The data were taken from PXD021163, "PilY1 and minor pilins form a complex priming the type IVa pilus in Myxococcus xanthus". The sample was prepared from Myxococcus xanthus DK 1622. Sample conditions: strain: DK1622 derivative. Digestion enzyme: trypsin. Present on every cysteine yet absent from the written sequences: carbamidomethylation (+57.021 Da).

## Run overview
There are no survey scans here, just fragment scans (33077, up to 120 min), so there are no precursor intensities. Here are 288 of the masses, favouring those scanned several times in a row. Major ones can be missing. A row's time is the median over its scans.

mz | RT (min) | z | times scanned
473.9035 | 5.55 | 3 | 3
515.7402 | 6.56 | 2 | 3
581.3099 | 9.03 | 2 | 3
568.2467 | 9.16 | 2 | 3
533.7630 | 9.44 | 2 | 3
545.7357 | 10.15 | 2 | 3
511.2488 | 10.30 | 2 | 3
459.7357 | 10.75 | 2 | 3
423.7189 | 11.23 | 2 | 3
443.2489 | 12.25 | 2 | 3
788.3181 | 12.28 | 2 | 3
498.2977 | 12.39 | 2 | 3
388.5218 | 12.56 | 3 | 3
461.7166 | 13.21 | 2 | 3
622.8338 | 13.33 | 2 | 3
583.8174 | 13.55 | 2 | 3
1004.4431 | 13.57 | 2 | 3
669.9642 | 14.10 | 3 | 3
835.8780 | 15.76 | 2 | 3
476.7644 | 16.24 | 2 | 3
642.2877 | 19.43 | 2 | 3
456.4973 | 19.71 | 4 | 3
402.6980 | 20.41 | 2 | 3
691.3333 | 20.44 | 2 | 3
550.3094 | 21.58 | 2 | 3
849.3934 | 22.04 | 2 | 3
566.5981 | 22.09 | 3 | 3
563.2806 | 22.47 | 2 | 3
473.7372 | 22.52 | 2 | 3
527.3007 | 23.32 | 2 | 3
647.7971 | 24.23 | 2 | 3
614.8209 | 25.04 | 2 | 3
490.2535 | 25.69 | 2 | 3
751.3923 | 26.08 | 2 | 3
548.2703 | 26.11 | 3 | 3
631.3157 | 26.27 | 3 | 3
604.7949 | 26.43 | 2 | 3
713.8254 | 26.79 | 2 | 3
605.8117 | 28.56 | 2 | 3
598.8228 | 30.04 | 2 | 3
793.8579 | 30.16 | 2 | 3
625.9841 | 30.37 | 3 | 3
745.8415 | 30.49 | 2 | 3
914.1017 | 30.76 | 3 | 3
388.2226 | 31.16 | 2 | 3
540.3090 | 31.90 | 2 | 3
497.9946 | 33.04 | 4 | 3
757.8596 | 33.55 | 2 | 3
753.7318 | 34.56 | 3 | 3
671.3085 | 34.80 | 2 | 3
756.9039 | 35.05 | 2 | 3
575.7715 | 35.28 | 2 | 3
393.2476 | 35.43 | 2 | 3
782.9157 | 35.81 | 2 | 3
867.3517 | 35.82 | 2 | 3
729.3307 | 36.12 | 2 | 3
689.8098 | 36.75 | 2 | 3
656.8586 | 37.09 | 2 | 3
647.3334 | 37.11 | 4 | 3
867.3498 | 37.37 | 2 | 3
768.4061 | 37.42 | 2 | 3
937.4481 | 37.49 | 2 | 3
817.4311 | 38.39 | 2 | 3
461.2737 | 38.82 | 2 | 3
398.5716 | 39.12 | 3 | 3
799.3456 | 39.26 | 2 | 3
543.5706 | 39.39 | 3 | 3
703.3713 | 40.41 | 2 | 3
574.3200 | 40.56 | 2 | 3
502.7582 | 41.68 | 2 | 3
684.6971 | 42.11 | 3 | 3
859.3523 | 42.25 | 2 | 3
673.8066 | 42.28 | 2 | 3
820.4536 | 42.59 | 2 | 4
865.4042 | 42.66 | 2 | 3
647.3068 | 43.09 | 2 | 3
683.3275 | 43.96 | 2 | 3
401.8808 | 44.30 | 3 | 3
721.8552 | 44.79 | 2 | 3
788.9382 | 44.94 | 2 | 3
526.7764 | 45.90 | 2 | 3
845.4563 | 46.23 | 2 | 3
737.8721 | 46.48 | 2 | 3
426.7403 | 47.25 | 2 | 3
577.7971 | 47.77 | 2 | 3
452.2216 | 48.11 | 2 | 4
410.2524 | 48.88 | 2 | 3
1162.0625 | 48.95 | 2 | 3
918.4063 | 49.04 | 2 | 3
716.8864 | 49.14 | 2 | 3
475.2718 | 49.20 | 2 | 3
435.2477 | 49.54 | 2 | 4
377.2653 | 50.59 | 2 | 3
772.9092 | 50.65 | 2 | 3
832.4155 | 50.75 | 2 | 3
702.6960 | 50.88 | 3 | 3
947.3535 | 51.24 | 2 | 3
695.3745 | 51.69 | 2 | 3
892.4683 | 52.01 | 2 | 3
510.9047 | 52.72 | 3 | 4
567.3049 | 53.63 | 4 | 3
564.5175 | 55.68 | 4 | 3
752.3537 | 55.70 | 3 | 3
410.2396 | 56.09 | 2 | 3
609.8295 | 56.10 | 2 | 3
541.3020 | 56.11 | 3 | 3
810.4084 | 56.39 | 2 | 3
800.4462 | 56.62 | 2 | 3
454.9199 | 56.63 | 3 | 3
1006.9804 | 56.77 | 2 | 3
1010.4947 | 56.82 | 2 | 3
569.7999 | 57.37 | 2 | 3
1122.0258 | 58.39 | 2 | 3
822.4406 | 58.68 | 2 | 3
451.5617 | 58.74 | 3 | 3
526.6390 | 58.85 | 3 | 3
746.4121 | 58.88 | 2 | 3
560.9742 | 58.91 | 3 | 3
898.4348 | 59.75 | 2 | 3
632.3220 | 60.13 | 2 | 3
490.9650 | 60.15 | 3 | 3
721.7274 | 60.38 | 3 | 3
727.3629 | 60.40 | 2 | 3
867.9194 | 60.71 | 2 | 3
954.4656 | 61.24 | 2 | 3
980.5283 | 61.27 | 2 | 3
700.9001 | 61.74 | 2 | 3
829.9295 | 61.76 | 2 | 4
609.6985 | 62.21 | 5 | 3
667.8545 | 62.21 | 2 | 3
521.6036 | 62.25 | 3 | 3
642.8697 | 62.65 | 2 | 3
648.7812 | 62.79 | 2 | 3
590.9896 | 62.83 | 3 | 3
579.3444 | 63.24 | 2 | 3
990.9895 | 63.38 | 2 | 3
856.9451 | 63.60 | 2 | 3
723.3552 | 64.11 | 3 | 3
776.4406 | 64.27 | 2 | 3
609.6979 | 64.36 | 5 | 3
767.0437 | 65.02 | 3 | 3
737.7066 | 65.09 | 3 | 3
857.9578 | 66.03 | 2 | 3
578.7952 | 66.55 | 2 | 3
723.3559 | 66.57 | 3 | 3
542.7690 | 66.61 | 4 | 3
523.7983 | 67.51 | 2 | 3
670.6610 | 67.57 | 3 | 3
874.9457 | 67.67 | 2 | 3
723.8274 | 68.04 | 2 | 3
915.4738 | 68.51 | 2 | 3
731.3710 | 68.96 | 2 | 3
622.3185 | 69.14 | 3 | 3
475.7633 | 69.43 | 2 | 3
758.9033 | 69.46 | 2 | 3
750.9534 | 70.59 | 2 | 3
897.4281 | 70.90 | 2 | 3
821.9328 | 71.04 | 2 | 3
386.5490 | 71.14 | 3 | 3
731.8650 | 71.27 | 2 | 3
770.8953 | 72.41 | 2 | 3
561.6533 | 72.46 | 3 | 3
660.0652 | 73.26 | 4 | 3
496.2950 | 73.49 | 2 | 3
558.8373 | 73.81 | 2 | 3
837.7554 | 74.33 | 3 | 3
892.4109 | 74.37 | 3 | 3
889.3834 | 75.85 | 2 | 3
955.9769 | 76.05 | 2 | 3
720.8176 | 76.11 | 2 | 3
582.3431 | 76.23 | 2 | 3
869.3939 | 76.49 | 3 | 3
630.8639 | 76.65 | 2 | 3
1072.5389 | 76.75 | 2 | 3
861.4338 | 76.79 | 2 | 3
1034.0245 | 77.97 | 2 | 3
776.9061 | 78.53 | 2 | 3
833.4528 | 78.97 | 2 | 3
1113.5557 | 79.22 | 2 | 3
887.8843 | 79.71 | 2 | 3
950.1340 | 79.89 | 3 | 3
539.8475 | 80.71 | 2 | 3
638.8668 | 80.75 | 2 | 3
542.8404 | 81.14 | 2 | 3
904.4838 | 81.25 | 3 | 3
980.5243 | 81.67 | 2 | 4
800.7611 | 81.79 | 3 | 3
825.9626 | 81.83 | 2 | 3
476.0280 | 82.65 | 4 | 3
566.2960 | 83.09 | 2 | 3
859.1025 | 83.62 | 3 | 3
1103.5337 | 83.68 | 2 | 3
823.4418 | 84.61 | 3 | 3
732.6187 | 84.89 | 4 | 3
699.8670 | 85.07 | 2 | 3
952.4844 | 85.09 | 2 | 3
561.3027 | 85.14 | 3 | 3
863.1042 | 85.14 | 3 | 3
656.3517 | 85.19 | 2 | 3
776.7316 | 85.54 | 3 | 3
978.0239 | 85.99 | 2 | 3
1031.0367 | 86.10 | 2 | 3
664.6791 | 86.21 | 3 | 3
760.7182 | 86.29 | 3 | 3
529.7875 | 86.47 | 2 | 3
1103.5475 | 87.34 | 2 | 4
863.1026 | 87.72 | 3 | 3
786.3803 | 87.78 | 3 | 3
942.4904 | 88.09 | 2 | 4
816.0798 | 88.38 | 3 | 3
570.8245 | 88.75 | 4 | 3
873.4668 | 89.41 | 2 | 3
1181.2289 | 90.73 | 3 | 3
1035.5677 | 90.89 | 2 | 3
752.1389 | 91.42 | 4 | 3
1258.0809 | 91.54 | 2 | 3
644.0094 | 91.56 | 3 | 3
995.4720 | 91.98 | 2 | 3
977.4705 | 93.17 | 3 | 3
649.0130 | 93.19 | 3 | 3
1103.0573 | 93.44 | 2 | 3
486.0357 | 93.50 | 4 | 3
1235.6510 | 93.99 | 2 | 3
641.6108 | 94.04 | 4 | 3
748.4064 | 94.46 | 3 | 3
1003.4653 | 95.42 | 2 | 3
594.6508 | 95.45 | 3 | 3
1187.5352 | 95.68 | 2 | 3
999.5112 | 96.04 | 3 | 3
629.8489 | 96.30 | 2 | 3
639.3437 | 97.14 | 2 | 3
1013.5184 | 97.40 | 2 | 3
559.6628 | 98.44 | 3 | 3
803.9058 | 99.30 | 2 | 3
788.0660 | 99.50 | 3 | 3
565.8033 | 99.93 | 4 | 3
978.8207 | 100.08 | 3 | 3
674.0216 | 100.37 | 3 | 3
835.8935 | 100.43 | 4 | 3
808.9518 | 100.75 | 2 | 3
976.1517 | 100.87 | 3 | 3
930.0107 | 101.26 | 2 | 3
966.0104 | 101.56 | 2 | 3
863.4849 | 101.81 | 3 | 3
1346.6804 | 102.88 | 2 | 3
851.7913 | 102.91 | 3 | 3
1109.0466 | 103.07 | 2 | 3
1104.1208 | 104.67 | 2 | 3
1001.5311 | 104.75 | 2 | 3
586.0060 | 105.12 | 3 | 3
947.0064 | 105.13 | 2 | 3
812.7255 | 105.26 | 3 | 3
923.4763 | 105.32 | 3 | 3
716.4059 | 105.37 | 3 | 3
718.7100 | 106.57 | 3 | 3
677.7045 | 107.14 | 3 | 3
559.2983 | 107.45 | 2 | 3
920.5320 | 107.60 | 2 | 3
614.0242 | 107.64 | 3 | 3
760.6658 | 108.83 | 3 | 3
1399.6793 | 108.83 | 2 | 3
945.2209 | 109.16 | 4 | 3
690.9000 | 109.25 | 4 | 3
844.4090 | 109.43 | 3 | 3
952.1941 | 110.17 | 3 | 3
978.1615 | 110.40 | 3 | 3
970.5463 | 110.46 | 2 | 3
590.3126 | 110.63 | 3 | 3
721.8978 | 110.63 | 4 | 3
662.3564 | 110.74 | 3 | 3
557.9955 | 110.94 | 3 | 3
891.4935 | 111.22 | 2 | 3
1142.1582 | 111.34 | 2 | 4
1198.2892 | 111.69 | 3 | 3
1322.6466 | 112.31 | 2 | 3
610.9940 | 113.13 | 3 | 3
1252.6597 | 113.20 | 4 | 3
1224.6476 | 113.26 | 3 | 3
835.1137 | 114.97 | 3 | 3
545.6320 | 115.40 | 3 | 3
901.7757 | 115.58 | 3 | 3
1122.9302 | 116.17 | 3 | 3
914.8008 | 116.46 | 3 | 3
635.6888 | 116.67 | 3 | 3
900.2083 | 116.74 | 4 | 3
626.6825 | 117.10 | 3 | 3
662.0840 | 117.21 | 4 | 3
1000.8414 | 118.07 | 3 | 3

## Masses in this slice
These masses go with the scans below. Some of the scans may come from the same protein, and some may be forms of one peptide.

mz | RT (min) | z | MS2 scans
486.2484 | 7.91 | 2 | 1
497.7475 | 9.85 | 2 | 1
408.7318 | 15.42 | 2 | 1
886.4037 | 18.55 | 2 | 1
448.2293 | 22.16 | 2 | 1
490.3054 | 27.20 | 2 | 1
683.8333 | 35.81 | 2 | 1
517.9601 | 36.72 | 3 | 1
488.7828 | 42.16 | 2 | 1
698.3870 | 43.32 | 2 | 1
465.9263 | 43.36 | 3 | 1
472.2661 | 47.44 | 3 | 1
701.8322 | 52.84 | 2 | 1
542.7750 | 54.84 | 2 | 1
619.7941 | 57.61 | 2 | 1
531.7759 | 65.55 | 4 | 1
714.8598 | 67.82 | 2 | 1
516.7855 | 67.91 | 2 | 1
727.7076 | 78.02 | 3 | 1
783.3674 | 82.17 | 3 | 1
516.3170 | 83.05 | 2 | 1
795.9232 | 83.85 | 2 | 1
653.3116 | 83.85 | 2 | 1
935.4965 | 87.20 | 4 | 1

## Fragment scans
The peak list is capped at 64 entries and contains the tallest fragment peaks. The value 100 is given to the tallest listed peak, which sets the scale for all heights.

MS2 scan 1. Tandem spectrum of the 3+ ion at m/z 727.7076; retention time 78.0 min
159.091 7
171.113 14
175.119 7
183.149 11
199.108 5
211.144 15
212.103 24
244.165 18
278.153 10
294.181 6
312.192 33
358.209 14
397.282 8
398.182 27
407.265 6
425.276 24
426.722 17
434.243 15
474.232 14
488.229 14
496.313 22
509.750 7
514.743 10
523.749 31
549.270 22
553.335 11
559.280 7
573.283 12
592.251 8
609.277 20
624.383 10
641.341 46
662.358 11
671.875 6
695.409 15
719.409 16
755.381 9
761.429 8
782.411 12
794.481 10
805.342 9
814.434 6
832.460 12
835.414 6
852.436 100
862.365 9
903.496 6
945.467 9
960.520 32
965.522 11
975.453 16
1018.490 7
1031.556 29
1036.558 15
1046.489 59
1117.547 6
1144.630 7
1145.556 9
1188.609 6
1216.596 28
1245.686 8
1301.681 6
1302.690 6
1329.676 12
Proposed sequence: TYGRPDDGLAVALPNPWNPK
Confidence: 99%
Protein: Peptidase M1 membrane alanine aminopeptidase domain-containing protein (MXAN_3159, Q1D7L1)
Peak assignments: Imm-W 159.091; int GL 171.113; int LP-CO 183.149; int LP 211.144; int PN 212.103; y(2) 244.165; y(3) 358.209; int NPW 398.182; y(7)++ 426.722; b(9)++ 488.229; b(10)-H2O++ 514.743; b(10)++ 523.749; b(11)++ 573.283; int PNPWN 609.277; y(5) 641.341; y(6) 755.381; b(7) 805.342; y(7)-NH3 835.414; y(7) 852.436; b(8) 862.365; y(8) 965.522; b(9) 975.453; a(10) 1018.490; y(9) 1036.558; b(10) 1046.489; b(11) 1145.556; b(12) 1216.596; a(13) 1301.681; a(13) iso1 1302.690; b(13) 1329.676

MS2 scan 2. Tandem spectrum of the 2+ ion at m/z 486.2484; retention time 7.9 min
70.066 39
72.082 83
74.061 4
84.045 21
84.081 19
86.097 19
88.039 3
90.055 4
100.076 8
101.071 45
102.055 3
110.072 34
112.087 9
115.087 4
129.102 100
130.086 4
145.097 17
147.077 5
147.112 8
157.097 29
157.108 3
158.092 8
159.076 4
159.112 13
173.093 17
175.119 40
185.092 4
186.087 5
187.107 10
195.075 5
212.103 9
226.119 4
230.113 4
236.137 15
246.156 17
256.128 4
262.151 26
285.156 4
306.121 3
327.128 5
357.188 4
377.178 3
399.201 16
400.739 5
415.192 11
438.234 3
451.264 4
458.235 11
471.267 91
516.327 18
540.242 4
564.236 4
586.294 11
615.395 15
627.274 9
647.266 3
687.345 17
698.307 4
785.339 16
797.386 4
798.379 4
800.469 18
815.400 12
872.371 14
Proposed sequence: GVQTDPQAR
Confidence: 99%
Protein: Peptidase M1 membrane alanine aminopeptidase domain-containing protein (MXAN_3159, Q1D7L1)
Peak assignments: Imm-P 70.066; Imm-V 72.082; Imm-T 74.061; Imm-Q-NH3 84.045; Imm-D 88.039; Imm-Q 101.071; Imm-R-NH3 112.087; a(2) 129.102; b(2) 157.097; y(1)-H2O 157.108; y(1)-NH3 158.092; y(1) 175.119; int QT-H2O 212.103; int PQ 226.119; int QT 230.113; y(4)++ 236.137; y(2) 246.156; b(3) 285.156; y(3)-NH3 357.188; y(7)-H2O++ 399.201; y(4) 471.267; y(5) 586.294; y(6) 687.345; y(7)-NH3 798.379; y(7) 815.400
Probably mixed in: VSSASYDSR [z=2] - b(2) 187.107; y(2) 262.151; y(3) 377.178; y(4) 540.242; y(5) 627.274; y(6) 698.307; y(7) 785.339; y(8) 872.371

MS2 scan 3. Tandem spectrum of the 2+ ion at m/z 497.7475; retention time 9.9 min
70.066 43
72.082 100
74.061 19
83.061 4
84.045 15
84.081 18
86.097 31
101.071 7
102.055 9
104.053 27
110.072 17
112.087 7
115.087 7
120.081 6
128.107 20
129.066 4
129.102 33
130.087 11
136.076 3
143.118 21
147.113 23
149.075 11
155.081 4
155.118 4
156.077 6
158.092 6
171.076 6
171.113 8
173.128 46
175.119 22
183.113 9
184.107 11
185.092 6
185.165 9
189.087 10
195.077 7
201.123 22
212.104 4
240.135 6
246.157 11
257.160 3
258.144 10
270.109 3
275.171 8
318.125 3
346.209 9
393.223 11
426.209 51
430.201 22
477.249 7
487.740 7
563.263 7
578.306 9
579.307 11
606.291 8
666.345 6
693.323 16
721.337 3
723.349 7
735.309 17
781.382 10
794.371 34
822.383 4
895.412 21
Proposed sequence: VTTSEMAQK
Confidence: 99%
Protein: Peptidase M1 membrane alanine aminopeptidase domain-containing protein (MXAN_3159, Q1D7L1)
Peak assignments: Imm-V 72.082; Imm-T 74.061; Imm-E-H2O 84.045; Imm-K-NH3 84.081; Imm-Q 101.071; Imm-E 102.055; Imm-M 104.053; y(1)-H2O 129.102; y(1)-NH3 130.087; y(1) 147.113; a(2) 173.128; b(2)-H2O 183.113; b(2) 201.123; y(2)-H2O 257.160; y(2)-NH3 258.144; y(2) 275.171; y(3) 346.209; y(4) 477.249; y(5) 606.291; y(6) 693.323; y(7) 794.371; y(8) 895.412

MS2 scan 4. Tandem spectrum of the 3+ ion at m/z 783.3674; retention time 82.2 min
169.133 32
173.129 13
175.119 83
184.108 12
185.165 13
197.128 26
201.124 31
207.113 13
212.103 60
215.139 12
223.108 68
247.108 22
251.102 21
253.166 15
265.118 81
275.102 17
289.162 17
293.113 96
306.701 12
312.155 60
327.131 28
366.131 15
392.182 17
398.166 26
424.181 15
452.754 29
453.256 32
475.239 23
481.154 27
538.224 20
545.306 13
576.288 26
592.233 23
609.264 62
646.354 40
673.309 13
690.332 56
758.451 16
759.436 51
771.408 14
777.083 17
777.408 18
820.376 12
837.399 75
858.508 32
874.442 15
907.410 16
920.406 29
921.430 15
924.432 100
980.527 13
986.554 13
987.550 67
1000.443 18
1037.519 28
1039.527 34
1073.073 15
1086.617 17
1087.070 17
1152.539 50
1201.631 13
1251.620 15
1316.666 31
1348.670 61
Proposed sequence: EYVPNPDNAPVDLSFNTWNR
Confidence: 99%
Protein: Peptidase M1 membrane alanine aminopeptidase domain-containing protein (MXAN_3159, Q1D7L1)
Peak assignments: int VP-CO 169.133; int LS-CO 173.129; y(1) 175.119; int PN-CO 184.108; int VP 197.128; int LS 201.124; int PN 212.103; a(2) 265.118; b(2)-H2O 275.102; y(2) 289.162; b(2) 293.113; int PVD 312.155; int NPD 327.131; b(3) 392.182; int PDNA 398.166; int PNPD 424.181; y(3) 475.239; int PNPDN 538.224; y(4) 576.288; int PNPDNA 609.264; y(5)-NH3 673.309; y(5) 690.332; y(6)-NH3 820.376; y(6) 837.399; y(7)-NH3 907.410; y(16)-H2O++ 921.430; y(7) 924.432; b(9) 1000.443; y(8) 1037.519; y(9) 1152.539; y(10) 1251.620; y(11) 1348.670

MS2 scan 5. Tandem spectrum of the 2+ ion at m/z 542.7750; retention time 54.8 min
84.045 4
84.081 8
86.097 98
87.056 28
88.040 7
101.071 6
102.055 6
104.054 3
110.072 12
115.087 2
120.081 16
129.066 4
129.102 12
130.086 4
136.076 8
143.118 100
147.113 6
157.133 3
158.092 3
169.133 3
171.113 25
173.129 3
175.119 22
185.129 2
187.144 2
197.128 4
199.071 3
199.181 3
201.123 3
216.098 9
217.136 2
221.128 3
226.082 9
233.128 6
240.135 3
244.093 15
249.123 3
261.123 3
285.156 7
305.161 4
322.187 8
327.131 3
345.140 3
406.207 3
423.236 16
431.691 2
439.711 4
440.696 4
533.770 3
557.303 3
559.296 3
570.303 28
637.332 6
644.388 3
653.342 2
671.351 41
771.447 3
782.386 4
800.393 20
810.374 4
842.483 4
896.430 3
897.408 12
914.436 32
Proposed sequence: GLNETFTFR
Confidence: 99%
Protein: Peptidase M1 membrane alanine aminopeptidase domain-containing protein (MXAN_3159, Q1D7L1)
Peak assignments: Imm-E-H2O 84.045; Imm-L/I 86.097; Imm-N 87.056; Imm-E 102.055; Imm-F 120.081; a(2) 143.118; y(1)-NH3 158.092; b(2) 171.113; y(1) 175.119; int NE-CO 216.098; int TF-CO 221.128; int NE-H2O 226.082; int NE 244.093; int TF 249.123; b(3) 285.156; y(2)-NH3 305.161; y(2) 322.187; int NET-H2O 327.131; int NET 345.140; y(3)-NH3 406.207; y(3) 423.236; precursor-H2O++ 533.770; y(4) 570.303; y(5)-H2O 653.342; y(5) 671.351; y(6)-H2O 782.386; y(6) 800.393; y(7)-H2O 896.430; y(7)-NH3 897.408; y(7) 914.436

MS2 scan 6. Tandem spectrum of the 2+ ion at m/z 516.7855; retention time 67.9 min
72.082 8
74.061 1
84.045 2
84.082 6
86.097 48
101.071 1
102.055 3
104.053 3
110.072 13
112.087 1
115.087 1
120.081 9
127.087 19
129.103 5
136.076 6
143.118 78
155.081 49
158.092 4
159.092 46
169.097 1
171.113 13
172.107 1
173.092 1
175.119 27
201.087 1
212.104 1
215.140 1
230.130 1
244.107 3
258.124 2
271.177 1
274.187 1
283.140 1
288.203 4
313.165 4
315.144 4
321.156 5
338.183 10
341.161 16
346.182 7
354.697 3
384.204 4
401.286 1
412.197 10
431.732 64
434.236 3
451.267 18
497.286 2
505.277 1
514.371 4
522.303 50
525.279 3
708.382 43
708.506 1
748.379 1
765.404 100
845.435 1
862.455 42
Proposed sequence: GLPGWALYR
Confidence: 99%
Protein: Peptidase M1 membrane alanine aminopeptidase domain-containing protein (MXAN_3159, Q1D7L1)
Peak assignments: Imm-L/I 86.097; Imm-R-NH3 112.087; int PG-CO 127.087; Imm-Y 136.076; a(2) 143.118; int PG 155.081; y(1)-NH3 158.092; Imm-W 159.092; b(2) 171.113; y(1) 175.119; int WA-CO 230.130; int GW 244.107; int WA 258.124; int GWA 315.144; y(2)-NH3 321.156; y(2) 338.183; int PGW 341.161; y(5)-NH3++ 346.182; y(5)++ 354.697; int PGWA 412.197; y(7)++ 431.732; y(3)-NH3 434.236; y(3) 451.267; y(4)-NH3 505.277; y(4) 522.303; int PGWAL 525.279; y(5) 708.382; y(6)-NH3 748.379; y(6) 765.404; y(7)-NH3 845.435; y(7) 862.455

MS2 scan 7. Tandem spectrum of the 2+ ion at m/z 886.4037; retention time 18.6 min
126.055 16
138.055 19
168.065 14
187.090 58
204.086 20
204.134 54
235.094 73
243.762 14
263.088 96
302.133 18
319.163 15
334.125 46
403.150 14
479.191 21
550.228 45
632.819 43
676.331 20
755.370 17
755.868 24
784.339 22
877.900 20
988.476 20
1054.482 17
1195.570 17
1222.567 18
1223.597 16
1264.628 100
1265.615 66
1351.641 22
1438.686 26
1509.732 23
Proposed sequence: MMASSPINRPHACDGK
Confidence: 99%
Protein: Peptidase M1 membrane alanine aminopeptidase domain-containing protein (MXAN_3159, Q1D7L1)
Peak assignments: y(2) 204.134; a(2) 235.094; b(2) 263.088; y(3)-NH3 302.133; y(3) 319.163; b(3) 334.125; b(4)-H2O 403.150; y(4) 479.191; y(5) 550.228; y(11)++ 632.819; y(12)++ 676.331; y(14)++ 755.370; y(14)++ iso1 755.868; y(7) 784.339; precursor-NH3++ 877.900; b(9) 988.476; y(9) 1054.482; b(11) 1222.567; y(11) 1264.628; y(12) 1351.641; y(13) 1438.686; y(14) 1509.732

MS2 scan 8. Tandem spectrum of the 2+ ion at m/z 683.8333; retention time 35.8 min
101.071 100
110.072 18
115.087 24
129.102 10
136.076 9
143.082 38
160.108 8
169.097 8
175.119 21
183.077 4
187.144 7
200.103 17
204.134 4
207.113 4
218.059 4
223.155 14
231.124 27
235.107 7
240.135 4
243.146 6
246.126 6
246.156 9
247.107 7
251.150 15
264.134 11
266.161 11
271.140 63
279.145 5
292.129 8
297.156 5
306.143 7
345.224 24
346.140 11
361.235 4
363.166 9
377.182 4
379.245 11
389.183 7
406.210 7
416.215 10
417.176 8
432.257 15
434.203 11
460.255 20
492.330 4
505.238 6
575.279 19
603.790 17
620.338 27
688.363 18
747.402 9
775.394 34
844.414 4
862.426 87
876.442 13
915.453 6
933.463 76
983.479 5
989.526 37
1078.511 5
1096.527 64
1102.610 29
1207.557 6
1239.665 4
Proposed sequence: AAQYASSIDDVAR
Confidence: 99%
Protein: Peptidase M1 membrane alanine aminopeptidase domain-containing protein (MXAN_3159, Q1D7L1)
Peak assignments: Imm-Q 101.071; a(2) 115.087; Imm-Y 136.076; b(2) 143.082; y(1) 175.119; int AQ 200.103; int YA-CO 207.113; int YA 235.107; a(3) 243.146; y(2) 246.156; int QY-CO 264.134; b(3) 271.140; int QY 292.129; y(3) 345.224; int AQY 363.166; a(4) 406.210; b(4)-NH3 417.176; b(4) 434.203; y(4) 460.255; b(5) 505.238; y(5) 575.279; y(11)-H2O++ 603.790; y(6) 688.363; y(7) 775.394; y(8)-H2O 844.414; y(8) 862.426; y(9)-H2O 915.453; y(9) 933.463; y(10)-H2O 1078.511; y(10) 1096.527; y(11)-NH3 1207.557
Probably mixed in: KHILESIDGSLR [z=2] - b(2) 266.161; b(3) 379.245; y(4) 432.257; b(4) 492.330; y(7) 747.402; y(8) 876.442; y(9) 989.526; y(10) 1102.610; y(11) 1239.665

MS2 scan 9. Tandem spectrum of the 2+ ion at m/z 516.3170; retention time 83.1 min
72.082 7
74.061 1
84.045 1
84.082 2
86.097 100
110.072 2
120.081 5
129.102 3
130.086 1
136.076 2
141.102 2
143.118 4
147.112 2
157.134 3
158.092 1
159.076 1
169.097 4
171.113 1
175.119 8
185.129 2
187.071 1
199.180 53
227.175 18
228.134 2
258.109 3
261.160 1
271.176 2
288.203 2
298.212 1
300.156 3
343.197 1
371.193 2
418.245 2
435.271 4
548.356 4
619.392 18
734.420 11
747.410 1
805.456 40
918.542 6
Proposed sequence: LLADALFLR
Confidence: 99%
Protein: Peptidase M1 membrane alanine aminopeptidase domain-containing protein (MXAN_3159, Q1D7L1)
Peak assignments: Imm-L/I 86.097; Imm-F 120.081; int LA-CO 157.134; y(1)-NH3 158.092; int AD-CO 159.076; y(1) 175.119; int LA 185.129; int AD 187.071; a(2) 199.180; b(2) 227.175; int ADA 258.109; int LF 261.160; y(2)-NH3 271.176; y(2) 288.203; b(3) 298.212; int LAD 300.156; int LADA 371.193; y(3)-NH3 418.245; y(3) 435.271; y(4) 548.356; y(5) 619.392; y(6) 734.420; y(7) 805.456; y(8) 918.542

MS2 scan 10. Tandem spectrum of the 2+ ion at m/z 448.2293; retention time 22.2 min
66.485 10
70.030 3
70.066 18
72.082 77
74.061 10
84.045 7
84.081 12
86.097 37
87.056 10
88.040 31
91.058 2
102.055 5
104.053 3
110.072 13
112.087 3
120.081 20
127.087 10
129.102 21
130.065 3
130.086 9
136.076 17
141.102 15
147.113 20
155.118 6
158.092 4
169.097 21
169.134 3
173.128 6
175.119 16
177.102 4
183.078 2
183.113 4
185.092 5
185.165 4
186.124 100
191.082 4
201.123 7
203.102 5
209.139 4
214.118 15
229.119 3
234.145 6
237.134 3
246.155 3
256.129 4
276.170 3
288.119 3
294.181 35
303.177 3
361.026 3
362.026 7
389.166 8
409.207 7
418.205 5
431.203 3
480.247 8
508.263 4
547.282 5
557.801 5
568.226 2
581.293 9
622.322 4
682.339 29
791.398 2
Proposed sequence: NVTTADFK
Confidence: 99%
Protein: Peptidase M1 membrane alanine aminopeptidase domain-containing protein (MXAN_3159, Q1D7L1)
Peak assignments: Imm-V 72.082; Imm-T 74.061; Imm-K-NH3 84.081; a(1) 87.056; Imm-D 88.040; Imm-F 120.081; y(1)-H2O 129.102; y(1)-NH3 130.086; y(1) 147.113; int VT-CO 173.128; int VT-H2O 183.113; int TT-H2O 185.092; a(2) 186.124; int VT 201.123; int TT 203.102; b(2) 214.118; y(2)-H2O 276.170; int TAD 288.119; y(2) 294.181; int TTAD 389.166; y(3) 409.207; y(4) 480.247; y(5) 581.293; y(6) 682.339

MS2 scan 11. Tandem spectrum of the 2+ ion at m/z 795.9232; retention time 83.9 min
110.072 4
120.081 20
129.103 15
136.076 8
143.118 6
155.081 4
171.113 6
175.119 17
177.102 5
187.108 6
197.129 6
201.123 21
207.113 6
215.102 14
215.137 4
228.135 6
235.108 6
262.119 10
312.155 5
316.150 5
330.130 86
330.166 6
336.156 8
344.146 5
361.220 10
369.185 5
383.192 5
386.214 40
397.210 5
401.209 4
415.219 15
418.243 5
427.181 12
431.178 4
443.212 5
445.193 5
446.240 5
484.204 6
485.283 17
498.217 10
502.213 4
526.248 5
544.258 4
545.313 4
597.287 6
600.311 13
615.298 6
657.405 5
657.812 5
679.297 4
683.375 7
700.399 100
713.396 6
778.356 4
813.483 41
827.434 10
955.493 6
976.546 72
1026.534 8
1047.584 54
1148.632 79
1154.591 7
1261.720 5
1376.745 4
Proposed sequence: VDDITAYIPLESVR
Confidence: 99%
Protein: Peptidase M1 membrane alanine aminopeptidase domain-containing protein (MXAN_3159, Q1D7L1)
Peak assignments: Imm-Y 136.076; y(1) 175.119; a(2) 187.108; int IT-H2O 197.129; int AY-CO 207.113; b(2) 215.102; int IT 215.137; int AY 235.108; int DIT-H2O 312.155; int ESV 316.150; b(3) 330.130; int DIT 330.166; int TAY 336.156; int DDI 344.146; y(3) 361.220; a(4) 415.219; b(4) 443.212; int DDIT 445.193; b(5)-H2O 526.248; b(5) 544.258; b(6)-H2O 597.287; b(6) 615.298; y(6)-NH3 683.375; y(6) 700.399; b(7) 778.356; y(7) 813.483; y(8) 976.546; y(9) 1047.584; y(10) 1148.632; y(11) 1261.720; y(12) 1376.745
Probably mixed in: GFGLAVSDVSQAVQAQNLDVPGGR [z=3] - b(3) 262.119; y(4) 386.214; b(5) 446.240; y(5) 485.283; y(6) 600.311; y(7) 713.396; y(8) 827.434; y(9) 955.493; y(10) 1026.534; y(11) 1154.591

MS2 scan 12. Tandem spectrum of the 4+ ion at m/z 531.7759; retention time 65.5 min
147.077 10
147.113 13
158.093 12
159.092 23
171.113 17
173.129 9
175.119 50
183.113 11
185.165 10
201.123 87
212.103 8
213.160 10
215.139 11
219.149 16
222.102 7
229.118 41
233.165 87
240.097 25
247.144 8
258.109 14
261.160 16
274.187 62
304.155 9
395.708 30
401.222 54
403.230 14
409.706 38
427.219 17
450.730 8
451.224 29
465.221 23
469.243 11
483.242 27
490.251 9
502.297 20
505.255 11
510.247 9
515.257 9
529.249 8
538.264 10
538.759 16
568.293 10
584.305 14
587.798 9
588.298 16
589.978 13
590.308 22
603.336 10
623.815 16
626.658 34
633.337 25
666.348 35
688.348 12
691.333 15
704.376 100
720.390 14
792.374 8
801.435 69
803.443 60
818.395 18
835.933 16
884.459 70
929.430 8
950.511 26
Proposed sequence: VEQPGSRPWHFVAMVEVR
Confidence: 99%
Protein: Peptidase M1 membrane alanine aminopeptidase domain-containing protein (MXAN_3159, Q1D7L1)
Peak assignments: y(1)-NH3 158.093; Imm-W 159.092; int VA 171.113; y(1) 175.119; a(2) 201.123; int FV-CO 219.149; b(2) 229.118; int EQ-H2O 240.097; int FV 247.144; int EQ 258.109; y(2) 274.187; int VAMV 401.222; y(3) 403.230; y(4) 502.297; y(15)+++ 589.978; y(15)+++ iso1 590.308; y(5) 633.337; y(6) 704.376; y(7) 803.443; y(14)++ 835.933; y(15)++ 884.459; y(8) 950.511

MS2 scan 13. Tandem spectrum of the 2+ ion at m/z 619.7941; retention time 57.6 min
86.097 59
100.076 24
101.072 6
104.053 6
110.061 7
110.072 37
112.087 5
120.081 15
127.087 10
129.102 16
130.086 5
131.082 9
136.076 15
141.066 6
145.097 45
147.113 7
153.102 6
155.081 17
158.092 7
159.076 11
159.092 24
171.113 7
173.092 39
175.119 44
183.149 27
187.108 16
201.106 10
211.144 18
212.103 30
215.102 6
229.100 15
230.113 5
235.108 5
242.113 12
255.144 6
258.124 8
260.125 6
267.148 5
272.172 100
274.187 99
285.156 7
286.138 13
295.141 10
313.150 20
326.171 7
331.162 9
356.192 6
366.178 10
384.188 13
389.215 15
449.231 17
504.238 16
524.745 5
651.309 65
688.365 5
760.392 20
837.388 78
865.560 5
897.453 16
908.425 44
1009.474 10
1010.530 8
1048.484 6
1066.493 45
Proposed sequence: ATGTAWFDDVR
Confidence: 99%
Protein: Peptidase M1 membrane alanine aminopeptidase domain-containing protein (MXAN_3159, Q1D7L1)
Peak assignments: Imm-R-NH3 112.087; Imm-F 120.081; int TG-CO 131.082; int TG-H2O 141.066; a(2) 145.097; b(2)-H2O 155.081; y(1)-NH3 158.092; int TG 159.076; Imm-W 159.092; b(2) 173.092; y(1) 175.119; int DV-CO 187.108; b(3)-H2O 212.103; int DV 215.102; b(3) 230.113; int TGT-H2O 242.113; int AW 258.124; int TGT 260.125; y(2) 274.187; b(4)-H2O 313.150; b(4) 331.162; b(5)-H2O 384.188; y(3) 389.215; y(4) 504.238; y(9)-H2O++ 524.745; y(5) 651.309; y(6) 837.388; y(7) 908.425; y(8) 1009.474; y(9)-H2O 1048.484; y(9) 1066.493

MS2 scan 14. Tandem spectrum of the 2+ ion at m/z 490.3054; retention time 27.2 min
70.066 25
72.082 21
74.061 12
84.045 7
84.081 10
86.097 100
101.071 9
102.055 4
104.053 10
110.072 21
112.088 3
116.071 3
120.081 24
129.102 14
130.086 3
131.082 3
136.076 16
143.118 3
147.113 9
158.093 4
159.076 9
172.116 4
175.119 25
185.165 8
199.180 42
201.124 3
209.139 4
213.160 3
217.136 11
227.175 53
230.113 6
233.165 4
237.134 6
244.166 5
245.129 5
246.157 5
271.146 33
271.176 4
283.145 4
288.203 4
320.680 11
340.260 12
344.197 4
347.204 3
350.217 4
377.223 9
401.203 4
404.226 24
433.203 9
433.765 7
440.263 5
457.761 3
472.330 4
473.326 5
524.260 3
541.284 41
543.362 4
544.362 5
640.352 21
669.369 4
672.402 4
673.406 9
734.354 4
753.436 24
Proposed sequence: LLLVHGTAR
Confidence: 99%
Protein: Peptidase M1 membrane alanine aminopeptidase domain-containing protein (MXAN_3159, Q1D7L1)
Peak assignments: Imm-V 72.082; Imm-T 74.061; Imm-L/I 86.097; Imm-H 110.072; Imm-R-NH3 112.088; int GT-CO 131.082; y(1)-NH3 158.093; int GT 159.076; y(1) 175.119; int LV-CO 185.165; a(2) 199.180; int VH-CO 209.139; int LV 213.160; b(2) 227.175; int GTA 230.113; int VH 237.134; y(2) 246.157; y(5)++ 271.146; y(6)++ 320.680; b(3) 340.260; y(3) 347.204; int LVH 350.217; y(7)++ 377.223; y(4) 404.226; y(8)++ 433.765; y(5)-NH3 524.260; y(5) 541.284; y(6) 640.352; y(7) 753.436

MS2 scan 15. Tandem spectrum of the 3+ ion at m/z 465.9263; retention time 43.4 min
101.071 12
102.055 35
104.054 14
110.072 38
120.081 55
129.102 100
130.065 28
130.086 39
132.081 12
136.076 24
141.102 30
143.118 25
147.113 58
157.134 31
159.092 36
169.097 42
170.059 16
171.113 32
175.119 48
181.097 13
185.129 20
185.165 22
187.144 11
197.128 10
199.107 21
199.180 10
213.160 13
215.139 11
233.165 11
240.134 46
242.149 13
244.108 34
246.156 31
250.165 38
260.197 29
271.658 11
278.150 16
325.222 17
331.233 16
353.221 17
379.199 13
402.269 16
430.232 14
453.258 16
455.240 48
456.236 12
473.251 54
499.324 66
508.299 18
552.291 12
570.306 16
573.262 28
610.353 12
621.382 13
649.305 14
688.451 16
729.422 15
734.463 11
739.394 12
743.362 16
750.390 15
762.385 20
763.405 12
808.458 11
Proposed sequence: KGWTPPTEPAALK
Confidence: 99%
Protein: Peptidase M1 membrane alanine aminopeptidase domain-containing protein (MXAN_3159, Q1D7L1)
Peak assignments: Imm-E 102.055; y(1)-H2O 129.102; y(1)-NH3 130.086; y(1) 147.113; Imm-W 159.092; b(2)-NH3 169.097; int PAA 240.134; y(5)++ 250.165; y(2) 260.197; y(3) 331.233; int PAAL 353.221; y(4) 402.269; y(9)-H2O++ 453.258; b(4)-H2O 455.240; b(4) 473.251; y(5) 499.324; b(5)-H2O 552.291; b(5) 570.306; y(6)-H2O 610.353; b(7)-H2O 750.390; y(8)-H2O 808.458

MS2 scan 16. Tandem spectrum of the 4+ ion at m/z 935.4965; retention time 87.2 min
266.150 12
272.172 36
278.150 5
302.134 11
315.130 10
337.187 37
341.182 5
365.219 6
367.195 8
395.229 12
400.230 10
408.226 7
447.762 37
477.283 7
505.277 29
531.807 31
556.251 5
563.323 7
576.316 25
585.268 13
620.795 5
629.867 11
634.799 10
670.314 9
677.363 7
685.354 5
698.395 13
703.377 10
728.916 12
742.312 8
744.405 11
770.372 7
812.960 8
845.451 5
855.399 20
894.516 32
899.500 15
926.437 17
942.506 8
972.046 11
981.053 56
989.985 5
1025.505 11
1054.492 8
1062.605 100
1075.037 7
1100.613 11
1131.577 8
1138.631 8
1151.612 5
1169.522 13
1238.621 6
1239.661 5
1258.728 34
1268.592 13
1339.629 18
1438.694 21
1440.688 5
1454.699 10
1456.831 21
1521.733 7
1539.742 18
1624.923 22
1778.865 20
Proposed sequence: GFHDVDALAQDVAVTPAAPPAAPAPTPVPAPVLGQPQR
Confidence: 90%
Protein: Peptidase M1 membrane alanine aminopeptidase domain-containing protein (MXAN_3159, Q1D7L1)
Peak assignments: int APP 266.150; int AQD 315.130; int PAAP 337.187; int TPAA 341.182; int PVPA 365.219; int PAPT 367.195; int PTPV 395.229; y(3) 400.230; int PAAPA 408.226; y(8)++ 447.762; int PAAPPA 505.277; y(10)++ 531.807; b(5) 556.251; int PAPTPV 563.323; b(11)++ 585.268; y(12)++ 629.867; b(12)++ 634.799; b(13)++ 670.314; y(6) 698.395; y(14)++ 728.916; b(7) 742.312; b(15)++ 770.372; y(16)++ 812.960; b(8) 855.399; y(8) 894.516; b(9) 926.437; y(20)-H2O++ 972.046; y(20)++ 981.053; b(10) 1054.492; y(10) 1062.605; y(23)++ 1100.613; b(11) 1169.522; y(12) 1258.728; b(12) 1268.592; b(13) 1339.629; b(14) 1438.694; y(14) 1456.831; b(15)-H2O 1521.733; b(15) 1539.742; y(16) 1624.923; b(18) 1778.865

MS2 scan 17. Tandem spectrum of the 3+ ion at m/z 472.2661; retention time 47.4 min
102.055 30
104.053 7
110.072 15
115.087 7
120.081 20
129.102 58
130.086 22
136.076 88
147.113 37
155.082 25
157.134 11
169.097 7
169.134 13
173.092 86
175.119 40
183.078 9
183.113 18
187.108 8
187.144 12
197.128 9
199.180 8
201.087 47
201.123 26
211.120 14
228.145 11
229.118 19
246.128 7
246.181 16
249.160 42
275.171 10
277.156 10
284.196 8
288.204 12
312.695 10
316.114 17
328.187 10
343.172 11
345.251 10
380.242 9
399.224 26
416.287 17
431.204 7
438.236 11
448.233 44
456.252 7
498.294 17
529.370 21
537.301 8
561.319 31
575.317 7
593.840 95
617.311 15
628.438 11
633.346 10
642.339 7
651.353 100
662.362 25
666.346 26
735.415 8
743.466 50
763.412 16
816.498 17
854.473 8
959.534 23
Proposed sequence: LDARPVTTLCIR
Confidence: 99%
Protein: RNA polymerase-binding protein DksA (MXAN_3200, Q1D7H2)
Peak assignments: y(1) 175.119; a(2) 201.123; b(2) 229.118; b(5)++ 277.156; y(2) 288.204; int DAR 343.172; int PVTT 399.224; y(3)-NH3 431.204; y(3) 448.233; b(4) 456.252; y(4) 561.319; y(10)++ 593.840; y(11)++ 651.353; y(5) 662.362; b(7)-H2O 735.415; y(6) 763.412; b(8) 854.473; y(8) 959.534
Probably mixed in: AEDVLAVVK [z=2] - y(1) 147.113; b(2) 201.087; y(2) 246.181; b(3) 316.114; y(3) 345.251; y(4) 416.287; y(5) 529.370; y(6) 628.438; y(7) 743.466

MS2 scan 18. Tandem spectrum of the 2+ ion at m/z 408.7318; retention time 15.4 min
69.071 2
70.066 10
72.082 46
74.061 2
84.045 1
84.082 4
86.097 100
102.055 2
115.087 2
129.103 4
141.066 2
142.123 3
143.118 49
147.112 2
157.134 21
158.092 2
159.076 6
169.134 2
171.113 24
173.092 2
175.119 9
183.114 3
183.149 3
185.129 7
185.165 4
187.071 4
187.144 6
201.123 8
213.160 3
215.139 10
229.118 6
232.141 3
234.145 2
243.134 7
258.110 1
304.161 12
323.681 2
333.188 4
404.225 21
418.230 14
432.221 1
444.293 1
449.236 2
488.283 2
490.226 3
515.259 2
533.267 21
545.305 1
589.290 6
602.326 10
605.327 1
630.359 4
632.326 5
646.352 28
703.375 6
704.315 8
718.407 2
Proposed sequence: AVLEATGR
Confidence: 99%
Protein: Peptidase M1 membrane alanine aminopeptidase domain-containing protein (MXAN_3159, Q1D7L1)
Peak assignments: Imm-V 72.082; Imm-T 74.061; Imm-E-H2O 84.045; Imm-L/I 86.097; Imm-E 102.055; int TG-H2O 141.066; a(2) 143.118; y(1)-NH3 158.092; int TG 159.076; b(2) 171.113; int AT 173.092; y(1) 175.119; int VL-CO 185.165; int VL 213.160; int LE-CO 215.139; y(2) 232.141; int LE 243.134; y(6)++ 323.681; y(3) 333.188; y(4) 404.225; y(5)-H2O 515.259; y(5) 533.267; y(6) 646.352

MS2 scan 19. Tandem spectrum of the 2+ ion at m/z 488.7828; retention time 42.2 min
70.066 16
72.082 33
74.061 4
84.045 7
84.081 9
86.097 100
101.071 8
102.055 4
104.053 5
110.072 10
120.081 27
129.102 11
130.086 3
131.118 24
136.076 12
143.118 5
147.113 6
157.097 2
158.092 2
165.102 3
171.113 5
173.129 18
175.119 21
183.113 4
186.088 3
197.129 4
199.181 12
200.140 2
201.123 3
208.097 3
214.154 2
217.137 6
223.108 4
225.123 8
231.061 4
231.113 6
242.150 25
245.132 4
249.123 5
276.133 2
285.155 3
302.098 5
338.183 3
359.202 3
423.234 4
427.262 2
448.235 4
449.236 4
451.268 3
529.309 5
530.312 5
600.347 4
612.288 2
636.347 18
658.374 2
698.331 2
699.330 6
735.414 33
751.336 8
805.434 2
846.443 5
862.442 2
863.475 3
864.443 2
Proposed sequence: LQVGQLYR
Confidence: 99%
Protein: Peptidase M1 membrane alanine aminopeptidase domain-containing protein (MXAN_3159, Q1D7L1)
Peak assignments: Imm-V 72.082; Imm-Q-NH3 84.045; Imm-L/I 86.097; Imm-Q 101.071; int VG-CO 129.102; Imm-Y 136.076; int VG 157.097; y(1)-NH3 158.092; y(1) 175.119; int GQ 186.088; a(2) 214.154; b(2)-NH3 225.123; b(2) 242.150; int QVG 285.155; y(2) 338.183; y(3) 451.268; y(5) 636.347; y(6) 735.414; y(7)-NH3 846.443; y(7) 863.475

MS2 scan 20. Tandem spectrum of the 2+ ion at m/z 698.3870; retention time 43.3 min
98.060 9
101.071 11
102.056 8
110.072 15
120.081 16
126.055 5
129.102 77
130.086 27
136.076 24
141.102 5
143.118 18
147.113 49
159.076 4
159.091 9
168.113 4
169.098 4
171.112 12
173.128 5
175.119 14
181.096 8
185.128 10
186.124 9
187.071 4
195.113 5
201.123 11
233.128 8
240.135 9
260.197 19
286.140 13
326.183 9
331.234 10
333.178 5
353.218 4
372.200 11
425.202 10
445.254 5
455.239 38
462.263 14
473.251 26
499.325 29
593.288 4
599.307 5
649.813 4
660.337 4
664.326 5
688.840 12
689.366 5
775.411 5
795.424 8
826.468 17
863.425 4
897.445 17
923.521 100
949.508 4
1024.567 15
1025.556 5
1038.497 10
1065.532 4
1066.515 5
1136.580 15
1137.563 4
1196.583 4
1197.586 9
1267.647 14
The same neutral mass as scan 15, at another charge and at about the same time. Shared peaks include that scan's b(4), y(1), y(2), y(3) and y(5).
Proposed sequence: KGWTPPTEPAALK
Confidence: 99%
Protein: Peptidase M1 membrane alanine aminopeptidase domain-containing protein (MXAN_3159, Q1D7L1)
Peak assignments: Imm-E 102.056; y(1)-H2O 129.102; y(1)-NH3 130.086; y(1) 147.113; Imm-W 159.091; b(2)-H2O 168.113; b(2)-NH3 169.098; int AL 185.128; b(2) 186.124; int PP 195.113; int PAA 240.135; y(2) 260.197; y(3) 331.234; int PAAL 353.218; b(3) 372.200; int PPTE 425.202; a(4) 445.254; b(4)-H2O 455.239; y(9)++ 462.263; b(4) 473.251; y(5) 499.325; y(8) 826.468; b(8) 897.445; y(9) 923.521; y(10) 1024.567; b(10) 1065.532; b(11) 1136.580

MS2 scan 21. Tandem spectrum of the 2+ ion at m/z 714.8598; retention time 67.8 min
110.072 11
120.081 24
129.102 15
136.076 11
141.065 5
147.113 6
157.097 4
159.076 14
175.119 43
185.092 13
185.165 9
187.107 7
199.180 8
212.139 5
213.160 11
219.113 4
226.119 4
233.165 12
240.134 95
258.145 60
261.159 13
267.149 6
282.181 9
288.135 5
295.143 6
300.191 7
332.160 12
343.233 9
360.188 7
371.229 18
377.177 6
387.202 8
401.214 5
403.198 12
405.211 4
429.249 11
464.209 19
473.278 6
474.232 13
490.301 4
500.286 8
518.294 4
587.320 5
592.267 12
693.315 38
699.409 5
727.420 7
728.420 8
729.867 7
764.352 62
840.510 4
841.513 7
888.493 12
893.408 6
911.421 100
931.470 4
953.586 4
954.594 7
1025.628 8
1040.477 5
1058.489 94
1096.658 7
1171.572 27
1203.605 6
Proposed sequence: ASVLFFATQSSDR
Confidence: 99%
Protein: Peptidase M1 membrane alanine aminopeptidase domain-containing protein (MXAN_3159, Q1D7L1)
Peak assignments: Imm-F 120.081; b(2)-H2O 141.065; b(2) 159.076; y(1) 175.119; int VL-CO 185.165; int SV 187.107; int VL 213.160; int FA 219.113; int LF-CO 233.165; b(3)-H2O 240.134; b(3) 258.145; int LF 261.159; int FF-CO 267.149; int SVL-H2O 282.181; int FF 295.143; int SVL 300.191; a(4) 343.233; b(4) 371.229; y(3) 377.177; y(4) 464.209; a(5) 490.301; b(5)-H2O 500.286; b(5) 518.294; y(5) 592.267; y(6) 693.315; y(7) 764.352; y(8)-H2O 893.408; y(8) 911.421; y(9)-H2O 1040.477; y(9) 1058.489; y(10) 1171.572

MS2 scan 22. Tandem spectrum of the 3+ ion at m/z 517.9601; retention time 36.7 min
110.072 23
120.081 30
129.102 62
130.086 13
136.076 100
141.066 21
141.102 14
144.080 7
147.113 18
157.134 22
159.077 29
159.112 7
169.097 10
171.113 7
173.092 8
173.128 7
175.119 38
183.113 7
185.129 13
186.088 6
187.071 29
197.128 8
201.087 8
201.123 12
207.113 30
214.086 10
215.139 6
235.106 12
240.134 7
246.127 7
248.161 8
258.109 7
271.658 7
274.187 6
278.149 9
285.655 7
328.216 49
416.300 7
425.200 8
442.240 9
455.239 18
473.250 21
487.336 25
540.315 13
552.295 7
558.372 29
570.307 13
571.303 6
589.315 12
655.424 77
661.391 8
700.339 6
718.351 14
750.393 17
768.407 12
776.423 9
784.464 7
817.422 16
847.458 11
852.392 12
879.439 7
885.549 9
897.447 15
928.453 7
Relative to scan 20, the neutral mass is about 156.10 Da heavier. Shared peaks include that scan's b(4) and b(8). Moved by the same mass, divided by the ion's charge: scan 20's y(2) to 416.300 (y(3) here), y(3) to 487.336 (y(4) here), y(5) to 655.424 (y(6) here), y(9)++ to 540.315 (y(10)++ here).
Proposed sequence: KGWTPPTEPAALKR
Confidence: 99%
Protein: Peptidase M1 membrane alanine aminopeptidase domain-containing protein (MXAN_3159, Q1D7L1)
Peak assignments: b(2)-NH3 169.097; y(1) 175.119; int PAA 240.134; b(5)++ 285.655; y(6)++ 328.216; y(3) 416.300; int PPTE 425.200; b(4)-H2O 455.239; b(4) 473.250; y(4) 487.336; y(10)++ 540.315; b(5)-H2O 552.295; y(5) 558.372; b(5) 570.307; y(6) 655.424; b(7)-H2O 750.393; b(7) 768.407; y(7) 784.464; b(8)-H2O 879.439; b(8) 897.447

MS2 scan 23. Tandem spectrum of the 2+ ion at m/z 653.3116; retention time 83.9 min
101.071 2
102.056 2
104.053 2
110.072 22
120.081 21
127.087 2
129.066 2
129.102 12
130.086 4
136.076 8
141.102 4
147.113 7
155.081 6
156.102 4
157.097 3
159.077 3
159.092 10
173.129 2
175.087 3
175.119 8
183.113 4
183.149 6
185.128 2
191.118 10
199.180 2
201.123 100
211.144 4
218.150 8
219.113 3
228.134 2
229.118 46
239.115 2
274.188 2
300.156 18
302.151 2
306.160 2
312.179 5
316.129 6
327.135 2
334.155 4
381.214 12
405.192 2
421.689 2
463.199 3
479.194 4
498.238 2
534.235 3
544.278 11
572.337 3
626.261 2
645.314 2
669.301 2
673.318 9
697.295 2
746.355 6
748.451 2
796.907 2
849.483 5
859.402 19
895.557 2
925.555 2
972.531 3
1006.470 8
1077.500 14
Proposed sequence: DIAFWEYYAK
Confidence: 99%
Protein: Peptidase M1 membrane alanine aminopeptidase domain-containing protein (MXAN_3159, Q1D7L1)
Peak assignments: Imm-E 102.056; Imm-F 120.081; y(1)-H2O 129.102; y(1)-NH3 130.086; Imm-Y 136.076; y(1) 147.113; Imm-W 159.092; int IA 185.128; int AF-CO 191.118; a(2) 201.123; y(2) 218.150; int AF 219.113; b(2) 229.118; b(3) 300.156; int FW-CO 306.160; int WE 316.129; int YY 327.135; int FW 334.155; y(3) 381.214; int AFW 405.192; y(6)-NH3++ 421.689; int FWE 463.199; int WEY 479.194; int AFWE 534.235; y(4) 544.278; int FWEY 626.261; y(5) 673.318; y(6) 859.402; y(7) 1006.470; y(8) 1077.500

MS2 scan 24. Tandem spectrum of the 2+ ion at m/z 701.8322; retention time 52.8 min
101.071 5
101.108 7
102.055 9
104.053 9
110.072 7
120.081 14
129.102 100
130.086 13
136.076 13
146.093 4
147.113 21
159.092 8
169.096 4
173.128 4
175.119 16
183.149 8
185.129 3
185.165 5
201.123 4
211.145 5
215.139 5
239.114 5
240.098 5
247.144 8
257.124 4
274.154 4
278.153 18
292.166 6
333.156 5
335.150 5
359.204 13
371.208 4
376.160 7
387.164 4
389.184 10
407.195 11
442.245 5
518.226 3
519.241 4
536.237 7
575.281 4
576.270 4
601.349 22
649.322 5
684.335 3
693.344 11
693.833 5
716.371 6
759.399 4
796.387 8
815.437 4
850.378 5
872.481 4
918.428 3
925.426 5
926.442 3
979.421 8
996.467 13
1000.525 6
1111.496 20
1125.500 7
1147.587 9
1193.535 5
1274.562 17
Proposed sequence: KYDAEFLEEMK
Confidence: 99%
Protein: Peptidase M1 membrane alanine aminopeptidase domain-containing protein (MXAN_3159, Q1D7L1)
Peak assignments: a(1) 101.108; Imm-E 102.055; Imm-M 104.053; Imm-F 120.081; y(1)-H2O 129.102; y(1)-NH3 130.086; Imm-Y 136.076; y(1) 147.113; b(2)-H2O 274.154; y(2) 278.153; b(2) 292.166; b(3)-H2O 389.184; b(3) 407.195; y(4)-H2O 518.226; int EFLE 519.241; y(4) 536.237; y(5) 649.322; y(6) 796.387; y(7) 925.426; b(8) 996.467; y(9) 1111.496; b(9) 1125.500; y(10) 1274.562

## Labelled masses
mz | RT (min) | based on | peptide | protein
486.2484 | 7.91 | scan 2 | GVQTDPQAR | Peptidase M1 membrane alanine aminopeptidase domain-containing protein (Q1D7L1)
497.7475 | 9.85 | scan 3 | VTTSEMAQK | Peptidase M1 membrane alanine aminopeptidase domain-containing protein (Q1D7L1)
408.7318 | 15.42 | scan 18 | AVLEATGR | Peptidase M1 membrane alanine aminopeptidase domain-containing protein (Q1D7L1)
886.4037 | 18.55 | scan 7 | MMASSPINRPHACDGK | Peptidase M1 membrane alanine aminopeptidase domain-containing protein (Q1D7L1)
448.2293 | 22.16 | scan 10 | NVTTADFK | Peptidase M1 membrane alanine aminopeptidase domain-containing protein (Q1D7L1)
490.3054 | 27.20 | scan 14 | LLLVHGTAR | Peptidase M1 membrane alanine aminopeptidase domain-containing protein (Q1D7L1)
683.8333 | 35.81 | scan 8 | AAQYASSIDDVAR | Peptidase M1 membrane alanine aminopeptidase domain-containing protein (Q1D7L1)
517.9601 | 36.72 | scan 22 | KGWTPPTEPAALKR | Peptidase M1 membrane alanine aminopeptidase domain-containing protein (Q1D7L1)
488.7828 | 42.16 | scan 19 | LQVGQLYR | Peptidase M1 membrane alanine aminopeptidase domain-containing protein (Q1D7L1)
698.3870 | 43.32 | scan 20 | KGWTPPTEPAALK | Peptidase M1 membrane alanine aminopeptidase domain-containing protein (Q1D7L1)
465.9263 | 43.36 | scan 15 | KGWTPPTEPAALK | Peptidase M1 membrane alanine aminopeptidase domain-containing protein (Q1D7L1)
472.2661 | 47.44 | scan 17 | LDARPVTTLCIR | RNA polymerase-binding protein DksA (Q1D7H2)
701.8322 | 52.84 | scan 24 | KYDAEFLEEMK | Peptidase M1 membrane alanine aminopeptidase domain-containing protein (Q1D7L1)
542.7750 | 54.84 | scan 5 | GLNETFTFR | Peptidase M1 membrane alanine aminopeptidase domain-containing protein (Q1D7L1)
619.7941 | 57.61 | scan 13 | ATGTAWFDDVR | Peptidase M1 membrane alanine aminopeptidase domain-containing protein (Q1D7L1)
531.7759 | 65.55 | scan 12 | VEQPGSRPWHFVAMVEVR | Peptidase M1 membrane alanine aminopeptidase domain-containing protein (Q1D7L1)
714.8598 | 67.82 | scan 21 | ASVLFFATQSSDR | Peptidase M1 membrane alanine aminopeptidase domain-containing protein (Q1D7L1)
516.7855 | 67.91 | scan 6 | GLPGWALYR | Peptidase M1 membrane alanine aminopeptidase domain-containing protein (Q1D7L1)
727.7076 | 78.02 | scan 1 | TYGRPDDGLAVALPNPWNPK | Peptidase M1 membrane alanine aminopeptidase domain-containing protein (Q1D7L1)
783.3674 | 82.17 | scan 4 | EYVPNPDNAPVDLSFNTWNR | Peptidase M1 membrane alanine aminopeptidase domain-containing protein (Q1D7L1)
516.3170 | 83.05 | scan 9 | LLADALFLR | Peptidase M1 membrane alanine aminopeptidase domain-containing protein (Q1D7L1)
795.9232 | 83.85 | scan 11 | VDDITAYIPLESVR | Peptidase M1 membrane alanine aminopeptidase domain-containing protein (Q1D7L1)
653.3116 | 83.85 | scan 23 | DIAFWEYYAK | Peptidase M1 membrane alanine aminopeptidase domain-containing protein (Q1D7L1)
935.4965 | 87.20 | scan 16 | GFHDVDALAQDVAVTPAAPPAAPAPTPVPAPVLGQPQR | Peptidase M1 membrane alanine aminopeptidase domain-containing protein (Q1D7L1)

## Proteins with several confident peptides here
- Scans 1, 2, 3, 4, 5, 6, 7, 8, 9, 10, 11, 12, 13, 14, 15, 16, 18, 19, 20, 21, 22, 23 and 24: 22 peptides of Peptidase M1 membrane alanine aminopeptidase domain-containing protein (MXAN_3159, Q1D7L1). These scans cover residues 98-105, 114-122, 153-165, 176-186, 190-203, 265-284, 444-456, 526-555, 569-593, 646-659, 792-799, 801-808, 845-862, 876-884, 920-928, 1007-1026, 1050-1058 and 1066-1103 of its 1103 residues.